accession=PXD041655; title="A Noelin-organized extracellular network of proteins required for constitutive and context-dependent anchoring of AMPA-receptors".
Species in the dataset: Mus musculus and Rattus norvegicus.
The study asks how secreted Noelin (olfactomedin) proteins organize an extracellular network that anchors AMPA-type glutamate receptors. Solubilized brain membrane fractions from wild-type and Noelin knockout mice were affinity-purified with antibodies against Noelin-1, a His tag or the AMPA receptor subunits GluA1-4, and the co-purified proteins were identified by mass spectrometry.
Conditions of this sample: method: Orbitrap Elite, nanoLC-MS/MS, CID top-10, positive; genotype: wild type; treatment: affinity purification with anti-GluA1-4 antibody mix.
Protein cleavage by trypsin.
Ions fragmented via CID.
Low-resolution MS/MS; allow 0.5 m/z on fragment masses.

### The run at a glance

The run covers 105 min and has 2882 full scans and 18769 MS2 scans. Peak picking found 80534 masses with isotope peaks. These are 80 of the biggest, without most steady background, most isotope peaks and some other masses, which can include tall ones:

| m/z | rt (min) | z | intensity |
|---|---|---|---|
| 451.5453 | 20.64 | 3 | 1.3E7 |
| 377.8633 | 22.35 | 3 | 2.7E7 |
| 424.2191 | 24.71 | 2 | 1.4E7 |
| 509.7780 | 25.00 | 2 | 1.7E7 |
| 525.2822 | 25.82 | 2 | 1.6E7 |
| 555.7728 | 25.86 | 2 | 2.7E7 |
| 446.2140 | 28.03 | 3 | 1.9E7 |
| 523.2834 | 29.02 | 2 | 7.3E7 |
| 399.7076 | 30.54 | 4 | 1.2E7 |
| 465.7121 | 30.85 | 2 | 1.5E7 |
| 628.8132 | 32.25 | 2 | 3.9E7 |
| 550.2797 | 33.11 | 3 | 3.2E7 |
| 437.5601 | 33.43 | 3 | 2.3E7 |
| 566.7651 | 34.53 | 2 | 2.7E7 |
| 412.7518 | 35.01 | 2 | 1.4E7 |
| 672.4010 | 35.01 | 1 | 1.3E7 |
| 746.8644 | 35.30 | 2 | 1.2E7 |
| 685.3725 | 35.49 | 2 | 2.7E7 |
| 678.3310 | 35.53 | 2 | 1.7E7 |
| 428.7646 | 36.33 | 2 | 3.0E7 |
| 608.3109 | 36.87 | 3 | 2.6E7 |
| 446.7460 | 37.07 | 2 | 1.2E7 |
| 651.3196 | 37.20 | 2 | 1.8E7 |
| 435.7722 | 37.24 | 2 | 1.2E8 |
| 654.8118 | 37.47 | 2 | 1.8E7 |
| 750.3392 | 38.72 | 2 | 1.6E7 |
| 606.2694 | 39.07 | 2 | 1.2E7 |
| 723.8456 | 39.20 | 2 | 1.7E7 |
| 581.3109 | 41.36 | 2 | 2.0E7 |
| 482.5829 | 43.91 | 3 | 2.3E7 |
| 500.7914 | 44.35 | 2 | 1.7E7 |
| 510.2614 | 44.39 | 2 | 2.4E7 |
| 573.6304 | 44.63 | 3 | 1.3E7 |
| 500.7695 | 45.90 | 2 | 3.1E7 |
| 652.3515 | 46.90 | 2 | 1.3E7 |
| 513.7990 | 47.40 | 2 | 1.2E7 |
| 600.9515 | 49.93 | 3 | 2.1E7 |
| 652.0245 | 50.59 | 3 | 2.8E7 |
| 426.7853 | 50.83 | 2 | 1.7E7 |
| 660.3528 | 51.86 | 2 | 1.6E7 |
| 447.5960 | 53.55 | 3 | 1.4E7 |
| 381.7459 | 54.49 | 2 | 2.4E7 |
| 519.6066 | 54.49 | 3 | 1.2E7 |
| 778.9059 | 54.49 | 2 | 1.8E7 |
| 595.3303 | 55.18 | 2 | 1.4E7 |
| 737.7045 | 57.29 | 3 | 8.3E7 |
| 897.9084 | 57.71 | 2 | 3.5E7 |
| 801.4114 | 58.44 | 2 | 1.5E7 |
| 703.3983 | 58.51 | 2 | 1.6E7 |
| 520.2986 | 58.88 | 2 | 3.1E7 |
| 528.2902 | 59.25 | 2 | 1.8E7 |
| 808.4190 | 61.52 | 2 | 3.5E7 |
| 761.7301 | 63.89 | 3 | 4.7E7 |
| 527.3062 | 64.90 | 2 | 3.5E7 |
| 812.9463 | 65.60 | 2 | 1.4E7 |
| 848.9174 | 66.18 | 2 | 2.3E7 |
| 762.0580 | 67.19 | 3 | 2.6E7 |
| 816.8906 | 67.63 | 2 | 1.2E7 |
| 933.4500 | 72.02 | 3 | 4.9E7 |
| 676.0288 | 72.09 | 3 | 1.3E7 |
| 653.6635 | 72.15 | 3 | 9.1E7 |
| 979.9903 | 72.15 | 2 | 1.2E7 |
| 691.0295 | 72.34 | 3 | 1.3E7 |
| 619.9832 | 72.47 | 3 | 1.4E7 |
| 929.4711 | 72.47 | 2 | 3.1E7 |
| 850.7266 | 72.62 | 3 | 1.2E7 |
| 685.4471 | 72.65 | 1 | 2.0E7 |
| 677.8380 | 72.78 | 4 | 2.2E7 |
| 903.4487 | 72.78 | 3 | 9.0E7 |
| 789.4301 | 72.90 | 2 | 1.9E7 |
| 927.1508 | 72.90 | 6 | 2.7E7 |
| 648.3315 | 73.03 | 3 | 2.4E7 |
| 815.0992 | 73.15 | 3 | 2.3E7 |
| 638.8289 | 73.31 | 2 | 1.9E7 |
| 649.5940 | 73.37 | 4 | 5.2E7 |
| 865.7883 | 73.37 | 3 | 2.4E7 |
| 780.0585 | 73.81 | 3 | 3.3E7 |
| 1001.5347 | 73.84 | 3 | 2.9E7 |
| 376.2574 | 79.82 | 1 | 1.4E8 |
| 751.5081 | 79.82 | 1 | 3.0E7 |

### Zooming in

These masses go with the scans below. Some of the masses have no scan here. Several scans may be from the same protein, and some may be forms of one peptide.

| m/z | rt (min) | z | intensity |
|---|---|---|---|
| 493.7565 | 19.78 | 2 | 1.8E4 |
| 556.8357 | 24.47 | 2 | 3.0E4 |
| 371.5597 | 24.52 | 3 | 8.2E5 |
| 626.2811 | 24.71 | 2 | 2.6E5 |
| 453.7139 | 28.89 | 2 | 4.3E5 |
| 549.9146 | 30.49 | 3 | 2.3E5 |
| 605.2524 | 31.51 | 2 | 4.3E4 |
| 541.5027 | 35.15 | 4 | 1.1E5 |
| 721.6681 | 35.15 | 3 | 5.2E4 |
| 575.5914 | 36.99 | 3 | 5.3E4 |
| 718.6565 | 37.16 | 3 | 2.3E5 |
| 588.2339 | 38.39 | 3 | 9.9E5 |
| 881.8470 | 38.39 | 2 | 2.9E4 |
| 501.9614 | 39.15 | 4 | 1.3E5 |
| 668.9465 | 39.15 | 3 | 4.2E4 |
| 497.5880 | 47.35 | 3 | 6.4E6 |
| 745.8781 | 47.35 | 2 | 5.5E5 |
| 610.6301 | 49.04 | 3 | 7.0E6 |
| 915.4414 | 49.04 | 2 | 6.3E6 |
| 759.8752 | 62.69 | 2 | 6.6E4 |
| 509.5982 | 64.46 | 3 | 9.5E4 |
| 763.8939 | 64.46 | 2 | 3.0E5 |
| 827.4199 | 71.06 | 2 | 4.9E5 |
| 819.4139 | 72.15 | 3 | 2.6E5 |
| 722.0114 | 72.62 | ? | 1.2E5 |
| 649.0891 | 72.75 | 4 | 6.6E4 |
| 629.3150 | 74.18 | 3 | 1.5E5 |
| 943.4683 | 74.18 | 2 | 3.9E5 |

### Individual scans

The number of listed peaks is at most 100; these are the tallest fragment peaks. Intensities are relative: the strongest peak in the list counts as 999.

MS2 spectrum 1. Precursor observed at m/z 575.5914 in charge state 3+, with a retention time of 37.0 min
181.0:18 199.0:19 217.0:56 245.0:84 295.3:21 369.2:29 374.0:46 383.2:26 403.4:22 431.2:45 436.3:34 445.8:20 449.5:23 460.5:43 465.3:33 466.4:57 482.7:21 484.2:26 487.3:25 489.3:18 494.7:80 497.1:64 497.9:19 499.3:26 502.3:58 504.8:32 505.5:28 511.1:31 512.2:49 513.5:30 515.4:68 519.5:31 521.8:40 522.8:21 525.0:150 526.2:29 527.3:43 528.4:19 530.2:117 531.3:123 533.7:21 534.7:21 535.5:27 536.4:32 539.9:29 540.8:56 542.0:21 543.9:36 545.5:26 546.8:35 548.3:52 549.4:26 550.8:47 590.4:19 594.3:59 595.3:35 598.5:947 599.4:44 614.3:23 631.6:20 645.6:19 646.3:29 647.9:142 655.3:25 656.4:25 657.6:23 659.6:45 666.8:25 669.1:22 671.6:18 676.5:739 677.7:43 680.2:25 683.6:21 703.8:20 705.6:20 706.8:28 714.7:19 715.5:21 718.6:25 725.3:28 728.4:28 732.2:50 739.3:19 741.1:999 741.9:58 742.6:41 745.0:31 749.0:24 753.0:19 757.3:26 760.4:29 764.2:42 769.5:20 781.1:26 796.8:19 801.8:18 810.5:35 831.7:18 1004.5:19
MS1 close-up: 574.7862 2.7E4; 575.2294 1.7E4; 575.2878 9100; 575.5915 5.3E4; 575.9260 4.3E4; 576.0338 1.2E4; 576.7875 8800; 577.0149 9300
What it could be:
1) DEEGVFENNRVTC[Carbamidomethyl]R (prob. 99%)
Protein: DOMON domain-containing protein FRRS1L (Frrs1l, B1AXV0)
Peak assignments: 245.0 b_2, 431.2 b_4, 436.3 y_3, 494.7 y_12^3+, 525.0 y_8^2+, 530.2 b_5, 531.3 y_13-H2O^3+, 598.5 y_9^2+, 647.9 y_10^2+, 676.5 y_11^2+, 741.1 y_12^2+

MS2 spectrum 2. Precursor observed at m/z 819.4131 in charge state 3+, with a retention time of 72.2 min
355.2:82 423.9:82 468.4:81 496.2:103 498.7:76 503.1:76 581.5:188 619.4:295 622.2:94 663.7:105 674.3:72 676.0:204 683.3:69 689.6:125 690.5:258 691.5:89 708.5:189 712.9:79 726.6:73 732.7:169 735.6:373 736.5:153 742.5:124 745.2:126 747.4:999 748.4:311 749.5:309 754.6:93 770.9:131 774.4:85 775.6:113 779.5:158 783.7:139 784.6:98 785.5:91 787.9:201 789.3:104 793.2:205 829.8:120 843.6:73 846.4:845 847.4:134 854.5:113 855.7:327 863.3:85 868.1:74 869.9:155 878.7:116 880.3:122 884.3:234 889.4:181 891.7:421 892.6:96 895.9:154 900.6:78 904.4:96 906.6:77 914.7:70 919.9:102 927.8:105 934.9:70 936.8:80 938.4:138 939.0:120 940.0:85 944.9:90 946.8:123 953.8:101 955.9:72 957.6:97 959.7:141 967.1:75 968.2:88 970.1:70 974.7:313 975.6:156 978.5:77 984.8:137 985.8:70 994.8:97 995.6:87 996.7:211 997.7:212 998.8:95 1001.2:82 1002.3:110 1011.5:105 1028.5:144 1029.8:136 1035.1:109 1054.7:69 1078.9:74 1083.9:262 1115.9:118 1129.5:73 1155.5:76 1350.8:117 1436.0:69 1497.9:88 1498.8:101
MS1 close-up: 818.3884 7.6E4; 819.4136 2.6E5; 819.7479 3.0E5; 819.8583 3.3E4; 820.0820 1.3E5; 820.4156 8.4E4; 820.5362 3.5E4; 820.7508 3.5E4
What it could be:
1) IIQLLDDYPKC[Trioxidation]FIVGADNVGSK (prob. 80%)
Protein: Large ribosomal subunit protein uL10 (Rplp0, P14869), if the peptide is right
Peak assignments: 355.2 b_3, 423.9 y_9^2+, 468.4 b_4, 581.5 b_5, 619.4 y_6, 676.0 b_11^2+, 690.5 y_7, 691.5 y_7 isotope, 747.4 y_8, 748.4 y_8 isotope, 846.4 y_9, 847.4 y_9 isotope, 855.7 b_14^2+, 884.3 b_15^2+, 919.9 b_16^2+, 938.4 y_17^2+, 957.6 b_8-NH3, 959.7 y_10, 968.2 b_17-H2O^2+, 974.7 b_8, 975.6 b_8 isotope, 1054.7 b_9-NH3, 1083.9 b_19^2+, 1115.9 y_20^2+, 1350.8 b_11, 1497.9 b_12, 1498.8 b_12 isotope

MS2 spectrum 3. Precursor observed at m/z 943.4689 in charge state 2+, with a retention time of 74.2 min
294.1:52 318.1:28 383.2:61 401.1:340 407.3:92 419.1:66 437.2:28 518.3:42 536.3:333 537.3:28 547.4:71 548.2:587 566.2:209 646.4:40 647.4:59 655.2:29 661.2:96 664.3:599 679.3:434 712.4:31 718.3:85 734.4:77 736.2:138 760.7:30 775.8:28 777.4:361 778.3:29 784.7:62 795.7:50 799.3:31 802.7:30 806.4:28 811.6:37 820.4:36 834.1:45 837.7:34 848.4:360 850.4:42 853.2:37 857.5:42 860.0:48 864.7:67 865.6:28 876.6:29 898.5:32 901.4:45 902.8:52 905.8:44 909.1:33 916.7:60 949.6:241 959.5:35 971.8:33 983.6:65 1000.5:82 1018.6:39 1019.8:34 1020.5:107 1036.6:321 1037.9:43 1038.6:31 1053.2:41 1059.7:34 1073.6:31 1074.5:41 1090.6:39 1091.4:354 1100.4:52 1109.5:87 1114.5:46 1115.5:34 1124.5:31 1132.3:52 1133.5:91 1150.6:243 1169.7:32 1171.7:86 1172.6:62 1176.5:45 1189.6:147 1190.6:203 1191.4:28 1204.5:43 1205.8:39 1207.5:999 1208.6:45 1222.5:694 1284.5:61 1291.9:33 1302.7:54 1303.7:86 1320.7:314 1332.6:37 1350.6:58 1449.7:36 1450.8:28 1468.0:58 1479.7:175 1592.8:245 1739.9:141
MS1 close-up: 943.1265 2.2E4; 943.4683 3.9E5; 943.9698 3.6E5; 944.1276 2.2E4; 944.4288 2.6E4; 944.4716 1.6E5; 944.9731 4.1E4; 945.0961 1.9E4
What it could be:
1) [Formyl]-M[Oxidation]AATFIGNSTAIQELFK (prob. 90%)
Protein: Tubulin beta-4A chain (Tubb4a, Q9D6F9)
Peak assignments: 294.1 y_2, 318.1 b_3, 401.1 b_4-H2O, 407.3 y_3, 419.1 b_4, 518.3 y_4-H2O, 536.3 y_4, 537.3 y_4 isotope, 548.2 b_5-H2O, 566.2 b_5, 646.4 y_5-H2O, 647.4 y_5-NH3, 661.2 y_12^2+ or b_6-H2O, 664.3 y_5, 679.3 b_6, 718.3 b_7-H2O, 734.4 y_13^2+, 736.2 b_7, 777.4 y_6, 778.3 y_6 isotope, 820.4 y_15^2+, 848.4 y_7, 850.4 b_8, 949.6 y_8, 1018.6 y_9-H2O, 1020.5 b_10-H2O, 1036.6 y_9, 1091.4 b_11-H2O, 1109.5 b_11, 1150.6 y_10, 1189.6 y_11-H2O, 1190.6 y_11-NH3, 1191.4 y_11-NH3 isotope, 1204.5 b_12-H2O, 1207.5 y_11, 1208.6 y_11 isotope, 1222.5 b_12, 1302.7 y_12-H2O, 1303.7 y_12-NH3, 1320.7 y_12, 1332.6 b_13-H2O, 1350.6 b_13, 1449.7 y_13-H2O, 1479.7 b_14, 1592.8 b_15, 1739.9 b_16

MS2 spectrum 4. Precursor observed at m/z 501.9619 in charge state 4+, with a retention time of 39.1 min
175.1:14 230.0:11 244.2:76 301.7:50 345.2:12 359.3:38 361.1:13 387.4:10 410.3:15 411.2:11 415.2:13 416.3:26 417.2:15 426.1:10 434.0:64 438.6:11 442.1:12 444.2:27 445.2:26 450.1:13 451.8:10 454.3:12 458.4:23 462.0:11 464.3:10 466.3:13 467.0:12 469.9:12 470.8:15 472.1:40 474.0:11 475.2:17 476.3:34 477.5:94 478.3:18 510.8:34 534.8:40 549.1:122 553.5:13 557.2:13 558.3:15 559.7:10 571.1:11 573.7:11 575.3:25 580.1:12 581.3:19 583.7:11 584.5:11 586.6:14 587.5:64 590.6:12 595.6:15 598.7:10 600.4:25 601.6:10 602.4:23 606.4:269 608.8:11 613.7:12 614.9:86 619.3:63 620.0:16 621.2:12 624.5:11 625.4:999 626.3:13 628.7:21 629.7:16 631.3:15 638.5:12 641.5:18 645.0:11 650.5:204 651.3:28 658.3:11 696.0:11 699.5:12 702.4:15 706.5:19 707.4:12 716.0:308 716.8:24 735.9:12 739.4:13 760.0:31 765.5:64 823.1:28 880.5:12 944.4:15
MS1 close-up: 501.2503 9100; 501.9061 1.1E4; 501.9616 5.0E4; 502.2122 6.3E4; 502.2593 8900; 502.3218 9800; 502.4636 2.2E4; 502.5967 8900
What it could be:
1) MGGDDVMAC[Carbamidomethyl]VHDDN[Deamidated]GRVR (prob. 98%)
Protein: DOMON domain-containing protein FRRS1L (Frrs1l, B1AXV0)
Peak assignments: 244.2 y_4^2+, 301.7 y_5^2+, 359.3 y_6^2+, 434.0 y_11^3+, 476.3 b_5, 477.5 y_12^3+, 534.8 y_9^2+, 549.1 y_14^3+, 575.3 b_6, 602.4 y_5, 606.4 y_16^3+ or y_10-NH3^2+, 614.9 y_10^2+, 625.4 y_17^3+, 650.5 y_11^2+, 716.0 y_12^2+, 760.0 b_14^2+, 765.5 y_13^2+, 823.1 y_14^2+

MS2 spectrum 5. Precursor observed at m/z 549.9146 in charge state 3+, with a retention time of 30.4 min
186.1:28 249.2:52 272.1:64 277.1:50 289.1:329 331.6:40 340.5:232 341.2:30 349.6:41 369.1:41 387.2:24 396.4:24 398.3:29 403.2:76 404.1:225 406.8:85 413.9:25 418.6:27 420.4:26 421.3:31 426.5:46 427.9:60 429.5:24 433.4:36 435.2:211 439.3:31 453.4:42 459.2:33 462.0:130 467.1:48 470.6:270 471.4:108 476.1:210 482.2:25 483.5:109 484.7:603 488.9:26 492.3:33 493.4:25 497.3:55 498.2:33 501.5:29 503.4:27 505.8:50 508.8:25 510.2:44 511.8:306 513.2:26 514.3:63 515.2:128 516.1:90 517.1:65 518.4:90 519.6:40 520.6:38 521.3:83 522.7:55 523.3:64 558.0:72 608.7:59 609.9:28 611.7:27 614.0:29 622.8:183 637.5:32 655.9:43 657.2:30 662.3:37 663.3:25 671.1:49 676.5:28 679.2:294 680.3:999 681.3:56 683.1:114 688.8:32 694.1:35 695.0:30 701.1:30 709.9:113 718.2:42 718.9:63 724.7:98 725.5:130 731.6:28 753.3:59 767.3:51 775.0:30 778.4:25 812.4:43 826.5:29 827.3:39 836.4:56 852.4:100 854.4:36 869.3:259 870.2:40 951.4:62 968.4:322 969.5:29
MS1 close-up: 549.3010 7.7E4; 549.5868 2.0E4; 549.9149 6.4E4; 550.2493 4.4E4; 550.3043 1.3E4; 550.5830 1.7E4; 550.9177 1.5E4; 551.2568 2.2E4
What it could be:
1) NPARDEEGVFEN[Deamidated]NR (prob. 95%)
2) NPARDEEGVFENN[Deamidated]R (prob. 5%)
Protein: DOMON domain-containing protein FRRS1L (Frrs1l, B1AXV0)
Peak assignments, taking the likeliest candidate: 289.1 y_2, 404.1 y_3, 406.8 b_7^2+, 435.2 b_8^2+, 439.3 b_4, 483.5 y_8^2+, 484.7 b_9^2+, 511.8 y_13^3+, 515.2 y_4-H2O, 622.8 b_11^2+, 680.3 y_5, 681.3 y_5 isotope, 683.1 y_11^2+ or b_6, 709.9 y_12-H2O^2+, 836.4 y_7, 869.3 b_8, 870.2 b_8 isotope, 968.4 b_9, 969.5 b_9 isotope

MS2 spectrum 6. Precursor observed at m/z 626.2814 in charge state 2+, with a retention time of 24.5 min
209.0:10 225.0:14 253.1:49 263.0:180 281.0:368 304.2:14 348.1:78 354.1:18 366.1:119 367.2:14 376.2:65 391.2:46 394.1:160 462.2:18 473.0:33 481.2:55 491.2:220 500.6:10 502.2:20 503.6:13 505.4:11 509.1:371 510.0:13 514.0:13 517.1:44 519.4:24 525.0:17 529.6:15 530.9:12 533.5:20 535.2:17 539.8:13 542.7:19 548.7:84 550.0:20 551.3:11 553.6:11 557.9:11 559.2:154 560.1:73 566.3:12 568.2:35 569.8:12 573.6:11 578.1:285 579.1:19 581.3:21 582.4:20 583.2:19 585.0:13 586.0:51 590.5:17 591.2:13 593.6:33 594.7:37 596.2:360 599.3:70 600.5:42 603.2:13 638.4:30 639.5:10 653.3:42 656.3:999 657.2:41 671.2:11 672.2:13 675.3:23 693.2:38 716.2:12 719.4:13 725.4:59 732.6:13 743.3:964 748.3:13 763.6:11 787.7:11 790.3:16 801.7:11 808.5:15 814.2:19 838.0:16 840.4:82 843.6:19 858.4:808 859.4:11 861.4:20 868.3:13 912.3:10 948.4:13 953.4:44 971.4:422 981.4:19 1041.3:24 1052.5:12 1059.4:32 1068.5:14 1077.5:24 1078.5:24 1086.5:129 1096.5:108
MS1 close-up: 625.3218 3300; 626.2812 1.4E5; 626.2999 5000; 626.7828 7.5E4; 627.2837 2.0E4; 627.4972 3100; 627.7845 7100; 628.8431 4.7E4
What it could be:
1) [Formyl]-HDIDSPPASER (prob. 85%)
Protein: DOMON domain-containing protein FRRS1L (Frrs1l, B1AXV0)
Peak assignments: 253.1 a_2, 263.0 b_2-H2O, 281.0 b_2, 366.1 a_3, 376.2 b_3-H2O, 391.2 y_3, 394.1 b_3, 481.2 a_4, 491.2 b_4-H2O, 509.1 b_4, 510.0 b_4 isotope, 559.2 y_5, 560.1 y_5 isotope, 568.2 a_5, 578.1 b_5-H2O, 579.1 b_5-H2O isotope, 596.2 b_5, 638.4 y_6-H2O, 639.5 y_6-H2O isotope, 656.3 y_6, 657.2 y_6 isotope, 675.3 b_6-H2O, 693.2 b_6, 725.4 y_7-H2O, 743.3 y_7, 840.4 y_8-H2O, 858.4 y_8, 859.4 y_8 isotope, 953.4 y_9-H2O, 971.4 y_9, 1059.4 b_10-H2O, 1077.5 b_10, 1086.5 y_10

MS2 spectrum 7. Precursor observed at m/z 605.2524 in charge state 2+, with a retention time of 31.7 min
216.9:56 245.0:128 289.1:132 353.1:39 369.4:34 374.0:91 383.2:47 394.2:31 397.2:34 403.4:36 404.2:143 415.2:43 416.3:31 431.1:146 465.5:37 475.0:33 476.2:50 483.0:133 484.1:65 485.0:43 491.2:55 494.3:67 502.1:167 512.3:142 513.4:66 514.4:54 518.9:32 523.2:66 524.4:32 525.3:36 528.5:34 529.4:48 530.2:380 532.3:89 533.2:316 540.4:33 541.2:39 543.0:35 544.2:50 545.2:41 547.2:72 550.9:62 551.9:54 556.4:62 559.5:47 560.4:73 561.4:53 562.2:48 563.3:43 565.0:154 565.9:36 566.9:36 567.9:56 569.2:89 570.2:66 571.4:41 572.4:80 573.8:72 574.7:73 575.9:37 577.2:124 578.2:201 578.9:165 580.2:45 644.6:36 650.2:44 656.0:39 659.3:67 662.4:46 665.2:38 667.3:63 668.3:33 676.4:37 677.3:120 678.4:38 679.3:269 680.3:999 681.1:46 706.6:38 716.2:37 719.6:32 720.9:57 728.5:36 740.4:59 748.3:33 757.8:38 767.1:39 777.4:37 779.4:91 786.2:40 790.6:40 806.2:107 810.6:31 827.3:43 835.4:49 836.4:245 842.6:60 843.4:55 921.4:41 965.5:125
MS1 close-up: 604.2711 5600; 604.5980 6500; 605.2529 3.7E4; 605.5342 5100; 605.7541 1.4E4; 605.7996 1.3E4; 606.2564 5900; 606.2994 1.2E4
Relative to scan 5, the neutral mass is about 438.23 Da lighter. Shared peaks include scan 5's y_2, y_3, y_5 and y_7. Shifted by that mass: that scan's b_8 to 431.1 (b_4 here), b_9 to 530.2 (b_5 here).
What it could be:
1) DEEGVFEN[Deamidated]NR (prob. 95%)
Protein: DOMON domain-containing protein FRRS1L (Frrs1l, B1AXV0)
Peak assignments: 245.0 b_2, 289.1 y_2, 374.0 b_3, 404.2 y_3, 431.1 b_4, 512.3 b_5-H2O, 513.4 b_5-H2O isotope, 530.2 b_5, 533.2 y_4, 659.3 b_6-H2O, 677.3 b_6, 678.4 b_6 isotope, 680.3 y_5, 681.1 y_5 isotope, 779.4 y_6, 806.2 b_7, 836.4 y_7, 921.4 b_8, 965.5 y_8

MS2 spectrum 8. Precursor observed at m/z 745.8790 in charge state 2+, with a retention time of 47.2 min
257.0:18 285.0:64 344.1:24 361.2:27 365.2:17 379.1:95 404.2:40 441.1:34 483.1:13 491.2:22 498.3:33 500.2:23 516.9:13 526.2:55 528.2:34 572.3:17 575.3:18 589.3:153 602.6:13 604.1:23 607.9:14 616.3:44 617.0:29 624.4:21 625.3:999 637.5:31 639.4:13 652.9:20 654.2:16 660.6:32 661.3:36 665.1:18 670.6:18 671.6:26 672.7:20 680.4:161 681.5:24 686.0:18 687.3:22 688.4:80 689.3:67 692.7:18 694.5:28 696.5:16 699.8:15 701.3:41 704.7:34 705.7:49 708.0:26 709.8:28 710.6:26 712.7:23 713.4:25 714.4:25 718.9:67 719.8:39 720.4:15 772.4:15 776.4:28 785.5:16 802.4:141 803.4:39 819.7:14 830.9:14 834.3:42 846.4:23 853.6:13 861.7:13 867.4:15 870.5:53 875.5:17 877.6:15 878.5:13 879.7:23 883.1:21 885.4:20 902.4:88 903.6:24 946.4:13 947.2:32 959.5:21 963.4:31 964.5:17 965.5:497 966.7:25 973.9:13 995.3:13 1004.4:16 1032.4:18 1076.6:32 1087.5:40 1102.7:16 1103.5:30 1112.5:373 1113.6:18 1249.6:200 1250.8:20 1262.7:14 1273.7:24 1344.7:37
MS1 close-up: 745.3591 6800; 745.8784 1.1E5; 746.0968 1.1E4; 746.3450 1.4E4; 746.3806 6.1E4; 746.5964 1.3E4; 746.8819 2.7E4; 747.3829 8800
What it could be:
1) IQHFYNVGQWAK (prob. 99%)
Protein: DOMON domain-containing protein FRRS1L (Frrs1l, B1AXV0)
Peak assignments: 361.2 b_3-H2O, 379.1 b_3, 404.2 y_3, 498.3 a_4, 526.2 b_4, 589.3 y_5, 625.3 y_10^2+, 661.3 a_5, 688.4 y_6, 802.4 y_7, 803.4 b_6, 902.4 b_7, 903.6 b_7 isotope, 959.5 b_8, 965.5 y_8, 966.7 y_8 isotope, 1087.5 b_9, 1112.5 y_9, 1113.6 y_9 isotope, 1249.6 y_10, 1250.8 y_10 isotope, 1273.7 b_10, 1344.7 b_11

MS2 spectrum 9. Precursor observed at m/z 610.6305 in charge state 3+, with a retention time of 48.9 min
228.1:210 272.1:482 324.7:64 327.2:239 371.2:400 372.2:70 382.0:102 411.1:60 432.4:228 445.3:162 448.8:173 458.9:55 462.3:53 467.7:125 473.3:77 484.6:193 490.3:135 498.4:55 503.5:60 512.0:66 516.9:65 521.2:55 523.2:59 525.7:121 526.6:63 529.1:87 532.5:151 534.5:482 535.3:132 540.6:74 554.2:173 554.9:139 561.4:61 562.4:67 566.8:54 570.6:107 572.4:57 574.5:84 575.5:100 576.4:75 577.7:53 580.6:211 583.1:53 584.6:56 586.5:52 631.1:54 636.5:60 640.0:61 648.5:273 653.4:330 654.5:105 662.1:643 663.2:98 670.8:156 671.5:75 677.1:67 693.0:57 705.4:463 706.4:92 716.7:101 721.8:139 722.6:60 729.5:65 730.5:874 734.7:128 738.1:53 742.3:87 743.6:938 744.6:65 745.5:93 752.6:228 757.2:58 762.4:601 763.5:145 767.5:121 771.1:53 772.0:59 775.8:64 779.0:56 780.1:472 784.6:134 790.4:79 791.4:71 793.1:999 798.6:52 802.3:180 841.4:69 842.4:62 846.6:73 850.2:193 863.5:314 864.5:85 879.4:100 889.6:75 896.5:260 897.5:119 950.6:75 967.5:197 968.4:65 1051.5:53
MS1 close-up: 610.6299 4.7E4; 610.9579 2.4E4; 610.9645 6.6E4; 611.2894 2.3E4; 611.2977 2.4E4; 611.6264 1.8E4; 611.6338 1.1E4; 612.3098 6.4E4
What it could be:
1) INVYYNEATGGNYVPR (prob. 99%)
Protein: Tubulin beta-4A chain (Tubb4a, Q9D6F9)
Peak assignments: 228.1 b_2, 272.1 y_2, 327.2 b_3, 371.2 y_3, 372.2 y_3 isotope, 382.0 y_7^2+, 432.4 y_8^2+, 467.7 y_9^2+, 473.3 b_4-NH3, 490.3 b_4, 532.5 y_10^2+, 534.5 y_4, 535.3 y_4 isotope, 648.5 y_5, 653.4 b_5, 654.5 b_5 isotope, 670.8 y_12^2+, 705.4 y_6, 706.4 y_6 isotope, 730.5 b_13^2+, 743.6 y_13-H2O^2+, 752.6 y_13^2+, 762.4 y_7, 763.5 y_7 isotope, 767.5 b_6, 780.1 b_14^2+, 793.1 y_14-H2O^2+, 863.5 y_8, 864.5 y_8 isotope, 879.4 b_7-NH3, 896.5 b_7, 897.5 b_7 isotope, 967.5 b_8, 968.4 b_8 isotope

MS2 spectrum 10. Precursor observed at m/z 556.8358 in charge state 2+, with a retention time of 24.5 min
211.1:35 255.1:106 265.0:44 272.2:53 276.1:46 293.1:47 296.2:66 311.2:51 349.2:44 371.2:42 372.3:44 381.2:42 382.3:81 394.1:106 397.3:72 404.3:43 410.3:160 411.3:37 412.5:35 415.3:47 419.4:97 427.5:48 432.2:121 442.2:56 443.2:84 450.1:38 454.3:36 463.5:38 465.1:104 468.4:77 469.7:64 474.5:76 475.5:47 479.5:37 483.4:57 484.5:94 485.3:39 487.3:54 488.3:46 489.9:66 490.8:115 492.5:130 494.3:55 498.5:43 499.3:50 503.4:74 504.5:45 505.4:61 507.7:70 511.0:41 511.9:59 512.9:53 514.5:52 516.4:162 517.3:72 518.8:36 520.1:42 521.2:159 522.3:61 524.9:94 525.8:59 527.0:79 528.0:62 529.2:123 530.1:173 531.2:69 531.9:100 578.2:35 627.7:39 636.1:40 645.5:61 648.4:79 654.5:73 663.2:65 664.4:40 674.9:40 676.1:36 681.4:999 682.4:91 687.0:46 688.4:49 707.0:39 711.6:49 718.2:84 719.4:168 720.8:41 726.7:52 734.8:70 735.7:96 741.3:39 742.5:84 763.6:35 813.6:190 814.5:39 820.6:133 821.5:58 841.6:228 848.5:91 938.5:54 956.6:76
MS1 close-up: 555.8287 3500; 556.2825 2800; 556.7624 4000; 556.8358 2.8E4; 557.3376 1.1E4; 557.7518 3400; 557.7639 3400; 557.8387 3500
What it could be:
1) FKRPVNVPR (prob. 99%)
Protein: DOMON domain-containing protein FRRS1L (Frrs1l, B1AXV0)
Peak assignments: 255.1 y_2-NH3, 272.2 y_2, 276.1 b_2, 371.2 y_3, 419.4 y_7^2+, 432.2 b_3, 485.3 y_4, 529.2 b_4, 681.4 y_6, 682.4 y_6 isotope, 742.5 b_6, 841.6 b_7, 938.5 b_8

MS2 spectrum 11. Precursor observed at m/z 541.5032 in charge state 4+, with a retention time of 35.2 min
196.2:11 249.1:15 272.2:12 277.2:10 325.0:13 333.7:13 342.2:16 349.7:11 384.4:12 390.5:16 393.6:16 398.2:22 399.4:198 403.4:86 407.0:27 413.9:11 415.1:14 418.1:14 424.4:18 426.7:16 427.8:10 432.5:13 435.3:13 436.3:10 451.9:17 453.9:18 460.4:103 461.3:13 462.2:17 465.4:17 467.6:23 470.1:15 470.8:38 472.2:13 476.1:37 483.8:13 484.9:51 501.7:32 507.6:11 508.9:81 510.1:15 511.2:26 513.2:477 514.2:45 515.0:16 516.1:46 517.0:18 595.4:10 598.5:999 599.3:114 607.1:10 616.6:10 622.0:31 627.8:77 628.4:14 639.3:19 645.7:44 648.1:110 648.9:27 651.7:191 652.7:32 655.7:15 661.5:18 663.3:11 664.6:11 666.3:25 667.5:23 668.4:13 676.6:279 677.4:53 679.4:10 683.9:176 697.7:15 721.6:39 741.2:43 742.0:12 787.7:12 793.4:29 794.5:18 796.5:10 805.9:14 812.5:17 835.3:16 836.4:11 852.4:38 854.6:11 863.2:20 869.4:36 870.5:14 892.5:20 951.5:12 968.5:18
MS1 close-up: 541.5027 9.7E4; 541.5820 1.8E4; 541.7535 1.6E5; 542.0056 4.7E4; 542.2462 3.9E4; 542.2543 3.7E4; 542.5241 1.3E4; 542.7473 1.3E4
Compared with scan 1, the neutral mass is about 438.23 Da heavier. Recurring here: that scan's y_9^2+, y_10^2+ and y_11^2+. Shifted by that mass: that scan's b_4 to 869.4 (b_8 here).
What it could be:
1) NPARDEEGVFENNRVTC[Carbamidomethyl]R (prob. 99%)
Protein: DOMON domain-containing protein FRRS1L (Frrs1l, B1AXV0)
Peak assignments: 399.4 y_9^3+, 403.4 y_6^2+, 460.4 y_7^2+, 484.9 b_9^2+, 598.5 y_9^2+, 627.8 y_15^3+, 648.1 y_10^2+, 651.7 y_16^3+, 666.3 b_6-NH3, 676.6 y_11^2+, 683.9 y_17^3+, 852.4 b_8-NH3, 869.4 b_8, 870.5 b_8 isotope

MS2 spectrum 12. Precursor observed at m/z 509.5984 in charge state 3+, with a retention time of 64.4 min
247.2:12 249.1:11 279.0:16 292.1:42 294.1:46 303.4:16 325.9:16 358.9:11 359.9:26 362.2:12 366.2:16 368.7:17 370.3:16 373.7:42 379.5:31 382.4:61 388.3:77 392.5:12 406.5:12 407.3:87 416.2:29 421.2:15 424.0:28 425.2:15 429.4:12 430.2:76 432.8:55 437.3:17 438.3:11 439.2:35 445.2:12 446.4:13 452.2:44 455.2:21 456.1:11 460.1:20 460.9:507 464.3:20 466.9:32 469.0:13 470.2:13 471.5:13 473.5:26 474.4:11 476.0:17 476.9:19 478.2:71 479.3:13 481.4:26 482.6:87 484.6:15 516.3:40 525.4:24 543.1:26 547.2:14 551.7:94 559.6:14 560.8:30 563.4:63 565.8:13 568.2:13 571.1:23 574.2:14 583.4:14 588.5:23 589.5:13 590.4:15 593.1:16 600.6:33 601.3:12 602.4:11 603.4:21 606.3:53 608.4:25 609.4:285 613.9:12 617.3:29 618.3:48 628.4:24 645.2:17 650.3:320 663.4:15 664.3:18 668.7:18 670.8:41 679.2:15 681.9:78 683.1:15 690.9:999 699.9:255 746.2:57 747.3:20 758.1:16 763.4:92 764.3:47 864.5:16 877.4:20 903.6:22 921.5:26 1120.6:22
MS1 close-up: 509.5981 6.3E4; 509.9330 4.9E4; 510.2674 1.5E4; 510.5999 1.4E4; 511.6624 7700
What it could be:
1) LRHVGSNLC[Carbamidomethyl]LDSR (prob. 85%)
Protein: Polypeptide N-acetylgalactosaminyltransferase 2 (Galnt2, Q6PB93)
Peak assignments: 382.4 y_6^2+, 407.3 b_3, 482.6 y_8^2+, 551.7 y_10-H2O^2+, 560.8 y_10^2+, 563.4 b_5, 650.3 y_5, 763.4 y_6, 1120.6 y_10

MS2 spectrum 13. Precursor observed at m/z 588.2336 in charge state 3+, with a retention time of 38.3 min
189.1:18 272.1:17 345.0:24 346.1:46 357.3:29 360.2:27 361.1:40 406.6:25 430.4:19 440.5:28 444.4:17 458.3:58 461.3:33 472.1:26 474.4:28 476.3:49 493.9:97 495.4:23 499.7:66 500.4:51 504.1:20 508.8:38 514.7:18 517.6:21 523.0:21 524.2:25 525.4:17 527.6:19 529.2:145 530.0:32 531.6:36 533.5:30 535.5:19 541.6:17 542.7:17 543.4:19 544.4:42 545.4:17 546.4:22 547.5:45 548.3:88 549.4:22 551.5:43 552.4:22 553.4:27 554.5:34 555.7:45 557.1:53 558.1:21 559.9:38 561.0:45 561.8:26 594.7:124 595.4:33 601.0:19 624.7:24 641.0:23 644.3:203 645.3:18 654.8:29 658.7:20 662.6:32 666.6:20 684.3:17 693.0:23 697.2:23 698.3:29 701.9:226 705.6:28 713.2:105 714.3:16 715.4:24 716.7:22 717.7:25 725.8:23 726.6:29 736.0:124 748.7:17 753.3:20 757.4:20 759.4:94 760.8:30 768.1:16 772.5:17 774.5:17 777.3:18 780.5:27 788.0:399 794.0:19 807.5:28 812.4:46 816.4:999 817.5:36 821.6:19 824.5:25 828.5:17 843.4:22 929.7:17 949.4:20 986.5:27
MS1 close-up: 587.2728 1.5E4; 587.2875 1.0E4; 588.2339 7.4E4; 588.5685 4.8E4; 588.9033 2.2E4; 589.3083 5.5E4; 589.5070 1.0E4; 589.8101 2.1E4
Against scan 4, this peptide measures about 242.14 Da lighter. Shifted by that mass, divided by the ion's charge: scan 4's y_10^2+ to 493.9 (y_8^2+ here), y_11^2+ to 529.2 (y_9^2+ here), y_13^2+ to 644.3 (y_11^2+ here), y_14^2+ to 701.9 (y_12^2+ here).
What it could be:
1) MGGDDVMAC[Propionamide]VHDDNGR (prob. 90%)
Protein: DOMON domain-containing protein FRRS1L (Frrs1l, B1AXV0)
Peak assignments: 346.1 y_3, 361.1 b_4, 493.9 y_8^2+, 529.2 y_9^2+, 594.7 y_10^2+ or b_11^2+, 644.3 y_11^2+, 701.9 y_12^2+, 713.2 y_6, 714.3 y_6 isotope, 759.4 y_13^2+, 777.3 b_8, 788.0 y_14^2+, 812.4 y_7, 816.4 y_15^2+, 986.5 y_8

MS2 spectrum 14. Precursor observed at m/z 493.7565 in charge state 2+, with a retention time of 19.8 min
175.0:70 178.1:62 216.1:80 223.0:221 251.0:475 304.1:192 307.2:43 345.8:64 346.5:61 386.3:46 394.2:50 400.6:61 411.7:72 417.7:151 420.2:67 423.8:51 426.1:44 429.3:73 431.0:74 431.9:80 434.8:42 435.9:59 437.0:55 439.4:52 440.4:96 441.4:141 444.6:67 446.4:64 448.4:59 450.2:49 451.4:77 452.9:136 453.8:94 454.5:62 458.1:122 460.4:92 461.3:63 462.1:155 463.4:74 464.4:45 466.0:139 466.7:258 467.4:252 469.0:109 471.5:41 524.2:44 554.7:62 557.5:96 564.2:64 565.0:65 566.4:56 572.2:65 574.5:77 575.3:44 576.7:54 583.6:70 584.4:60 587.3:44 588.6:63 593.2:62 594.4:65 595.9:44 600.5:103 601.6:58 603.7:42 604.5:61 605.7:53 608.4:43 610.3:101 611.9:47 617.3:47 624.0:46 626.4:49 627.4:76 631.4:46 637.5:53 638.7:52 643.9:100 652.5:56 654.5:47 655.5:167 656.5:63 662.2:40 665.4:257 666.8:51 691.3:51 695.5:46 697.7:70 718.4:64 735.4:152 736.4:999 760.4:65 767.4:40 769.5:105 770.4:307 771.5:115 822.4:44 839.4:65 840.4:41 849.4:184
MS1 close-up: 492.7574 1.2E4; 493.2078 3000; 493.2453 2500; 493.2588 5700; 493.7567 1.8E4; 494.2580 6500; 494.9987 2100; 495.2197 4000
What it could be:
1) HLAGTLSC[Carbamidomethyl]K (prob. 99%)
Protein: GTP-binding protein REM 2 (Rem2, Q8VEL9)
Peak assignments: 223.0 a_2, 251.0 b_2, 304.1 b_3-H2O, 307.2 y_2, 394.2 y_3, 462.1 b_5-H2O, 593.2 b_6, 608.4 y_5, 665.4 y_6, 736.4 y_7, 822.4 b_8-H2O, 849.4 y_8

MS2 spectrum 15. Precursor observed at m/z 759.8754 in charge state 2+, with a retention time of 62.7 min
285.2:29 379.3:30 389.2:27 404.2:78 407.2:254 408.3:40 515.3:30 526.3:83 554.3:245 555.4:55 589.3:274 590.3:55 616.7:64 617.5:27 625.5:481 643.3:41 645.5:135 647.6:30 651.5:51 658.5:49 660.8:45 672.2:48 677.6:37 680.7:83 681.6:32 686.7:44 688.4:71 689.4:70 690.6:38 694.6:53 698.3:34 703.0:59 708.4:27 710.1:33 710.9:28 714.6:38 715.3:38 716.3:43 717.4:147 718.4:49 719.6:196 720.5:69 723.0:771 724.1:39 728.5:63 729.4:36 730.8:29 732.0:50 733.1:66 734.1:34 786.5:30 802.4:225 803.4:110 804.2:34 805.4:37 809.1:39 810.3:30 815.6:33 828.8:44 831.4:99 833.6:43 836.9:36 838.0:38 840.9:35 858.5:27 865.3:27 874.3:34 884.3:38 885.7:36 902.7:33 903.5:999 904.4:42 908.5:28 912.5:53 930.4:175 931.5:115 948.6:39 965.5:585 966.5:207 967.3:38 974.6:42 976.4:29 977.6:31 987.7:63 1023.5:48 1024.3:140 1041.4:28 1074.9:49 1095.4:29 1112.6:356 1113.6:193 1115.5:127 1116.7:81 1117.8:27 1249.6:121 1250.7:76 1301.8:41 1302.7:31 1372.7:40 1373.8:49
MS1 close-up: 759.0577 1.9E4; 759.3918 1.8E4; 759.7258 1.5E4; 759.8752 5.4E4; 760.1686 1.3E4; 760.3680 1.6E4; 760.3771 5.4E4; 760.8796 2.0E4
Against scan 8, this peptide measures about 27.99 Da heavier. The peaks in common include scan 8's y_3, y_5, y_6, y_7, y_8, y_9, y_10 and y_10^2+. Shifted by that mass: that scan's b_3 to 407.2, b_4 to 554.3, b_6 to 831.4, b_7 to 930.4, b_9 to 1115.5.
What it could be:
1) [Formyl]-IQHFYNVGQWAK (prob. 85%)
Protein: DOMON domain-containing protein FRRS1L (Frrs1l, B1AXV0)
Peak assignments: 379.3 a_3, 389.2 b_3-H2O, 404.2 y_3, 407.2 b_3, 408.3 b_3 isotope, 515.3 y_4-NH3, 526.3 a_4, 554.3 b_4, 555.4 b_4 isotope, 589.3 y_5, 590.3 y_5 isotope, 625.5 y_10^2+, 688.4 y_6, 717.4 b_5, 718.4 b_5 isotope, 802.4 y_7, 803.4 y_7 isotope, 831.4 b_6, 912.5 b_7-H2O, 930.4 b_7, 931.5 b_7 isotope, 965.5 y_8, 966.5 y_8 isotope, 1112.6 y_9, 1113.6 y_9 isotope, 1115.5 b_9, 1116.7 b_9 isotope, 1249.6 y_10, 1250.7 y_10 isotope, 1372.7 b_11

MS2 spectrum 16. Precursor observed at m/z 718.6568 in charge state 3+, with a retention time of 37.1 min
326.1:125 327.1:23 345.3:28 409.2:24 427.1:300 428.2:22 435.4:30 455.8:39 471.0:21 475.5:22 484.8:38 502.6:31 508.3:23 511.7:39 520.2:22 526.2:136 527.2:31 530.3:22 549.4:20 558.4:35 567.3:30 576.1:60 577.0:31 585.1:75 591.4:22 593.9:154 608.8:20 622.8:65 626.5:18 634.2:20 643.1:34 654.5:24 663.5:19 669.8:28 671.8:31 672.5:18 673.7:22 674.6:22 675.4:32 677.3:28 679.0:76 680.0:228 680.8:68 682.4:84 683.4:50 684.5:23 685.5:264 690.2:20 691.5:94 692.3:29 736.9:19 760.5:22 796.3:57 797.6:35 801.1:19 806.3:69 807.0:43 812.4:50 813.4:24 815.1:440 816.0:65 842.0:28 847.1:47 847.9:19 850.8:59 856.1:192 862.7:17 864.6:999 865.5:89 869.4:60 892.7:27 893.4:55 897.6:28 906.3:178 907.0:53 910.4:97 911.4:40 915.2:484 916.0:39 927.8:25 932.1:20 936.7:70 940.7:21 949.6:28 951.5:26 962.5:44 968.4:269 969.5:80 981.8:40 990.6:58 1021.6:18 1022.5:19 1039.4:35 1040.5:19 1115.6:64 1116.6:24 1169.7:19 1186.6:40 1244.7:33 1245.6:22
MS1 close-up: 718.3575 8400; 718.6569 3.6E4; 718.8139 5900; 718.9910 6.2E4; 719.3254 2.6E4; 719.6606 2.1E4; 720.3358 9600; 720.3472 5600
Relative to scan 5, the neutral mass is about 506.23 Da heavier. Recurring here: scan 5's b_8 and b_9. Shifted by that mass: that scan's y_3 to 910.4 (y_7 here), y_5 to 1186.6 (y_9 here).
What it could be:
1) NPARDEEGVFENNRVTC[Trioxidation]R (prob. 90%)
Protein: DOMON domain-containing protein FRRS1L (Frrs1l, B1AXV0)
Peak assignments: 326.1 y_2, 427.1 y_3, 428.2 y_3 isotope, 526.2 y_4, 527.2 y_4 isotope, 593.9 y_9^2+, 680.0 b_12^2+, 682.4 y_5, 796.3 y_6, 812.4 b_7, 813.4 b_7 isotope, 815.1 b_14^2+, 864.6 b_15^2+, 869.4 b_8, 910.4 y_7, 911.4 y_7 isotope, 915.2 b_16^2+, 968.4 b_9, 969.5 b_9 isotope, 1039.4 y_8, 1040.5 y_8 isotope, 1115.6 b_10, 1116.6 b_10 isotope, 1186.6 y_9, 1244.7 b_11, 1245.6 b_11 isotope

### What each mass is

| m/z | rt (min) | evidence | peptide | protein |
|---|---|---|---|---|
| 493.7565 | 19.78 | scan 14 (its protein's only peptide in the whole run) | HLAGTLSC[Carbamidomethyl]K | Rem2 (rests on one peptide) |
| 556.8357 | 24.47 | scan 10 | FKRPVNVPR | Frrs1l |
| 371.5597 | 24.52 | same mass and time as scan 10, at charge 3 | FKRPVNVPR | Frrs1l |
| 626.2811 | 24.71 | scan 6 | [Formyl]-HDIDSPPASER | Frrs1l |
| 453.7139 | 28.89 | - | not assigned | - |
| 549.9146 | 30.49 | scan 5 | NPARDEEGVFEN[Deamidated]NR (site uncertain) | Frrs1l |
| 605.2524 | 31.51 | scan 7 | DEEGVFEN[Deamidated]NR | Frrs1l |
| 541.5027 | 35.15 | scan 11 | NPARDEEGVFENNRVTC[Carbamidomethyl]R | Frrs1l |
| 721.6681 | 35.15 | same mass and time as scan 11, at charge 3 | NPARDEEGVFENNRVTC[Carbamidomethyl]R | Frrs1l |
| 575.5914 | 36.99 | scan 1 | DEEGVFENNRVTC[Carbamidomethyl]R | Frrs1l |
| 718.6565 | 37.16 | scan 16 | NPARDEEGVFENNRVTC[Trioxidation]R | Frrs1l |
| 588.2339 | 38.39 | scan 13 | MGGDDVMAC[Propionamide]VHDDNGR | Frrs1l |
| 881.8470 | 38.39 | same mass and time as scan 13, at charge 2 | MGGDDVMAC[Propionamide]VHDDNGR | Frrs1l |
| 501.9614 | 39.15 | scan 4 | MGGDDVMAC[Carbamidomethyl]VHDDN[Deamidated]GRVR | Frrs1l |
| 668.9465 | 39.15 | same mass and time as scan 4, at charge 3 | MGGDDVMAC[Carbamidomethyl]VHDDN[Deamidated]GRVR | Frrs1l |
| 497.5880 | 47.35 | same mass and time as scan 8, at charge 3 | IQHFYNVGQWAK | Frrs1l |
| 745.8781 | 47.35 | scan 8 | IQHFYNVGQWAK | Frrs1l |
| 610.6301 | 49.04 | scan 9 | INVYYNEATGGNYVPR | Tubb4a |
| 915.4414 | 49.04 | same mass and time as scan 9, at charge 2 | INVYYNEATGGNYVPR | Tubb4a |
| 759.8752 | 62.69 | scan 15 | [Formyl]-IQHFYNVGQWAK | Frrs1l |
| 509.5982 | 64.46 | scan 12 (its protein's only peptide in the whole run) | LRHVGSNLC[Carbamidomethyl]LDSR | Galnt2 (rests on one peptide) |
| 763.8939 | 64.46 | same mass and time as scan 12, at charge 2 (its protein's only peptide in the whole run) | LRHVGSNLC[Carbamidomethyl]LDSR | Galnt2 (rests on one peptide) |
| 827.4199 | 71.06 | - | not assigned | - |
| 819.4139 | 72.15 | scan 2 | IIQLLDDYPKC[Trioxidation]FIVGADNVGSK (uncertain) | Rplp0, if the peptide is right |
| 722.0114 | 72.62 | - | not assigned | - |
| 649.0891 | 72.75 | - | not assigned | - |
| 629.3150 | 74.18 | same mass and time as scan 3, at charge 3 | [Formyl]-M[Oxidation]AATFIGNSTAIQELFK | Tubb4a |
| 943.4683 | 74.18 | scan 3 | [Formyl]-M[Oxidation]AATFIGNSTAIQELFK | Tubb4a |

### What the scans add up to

- Scans 1, 4, 5, 6, 7, 8, 10, 11, 13, 15 and 16: 9 peptides of DOMON domain-containing protein FRRS1L (Frrs1l, B1AXV0). These scans cover residues 154-183, 188-214 and 242-252 of its 293 residues.
- Scans 3 and 9: 2 peptides of Tubulin beta-4A chain (Tubb4a, Q9D6F9). These scans cover residues 47-62 and 363-379 of its 444 residues.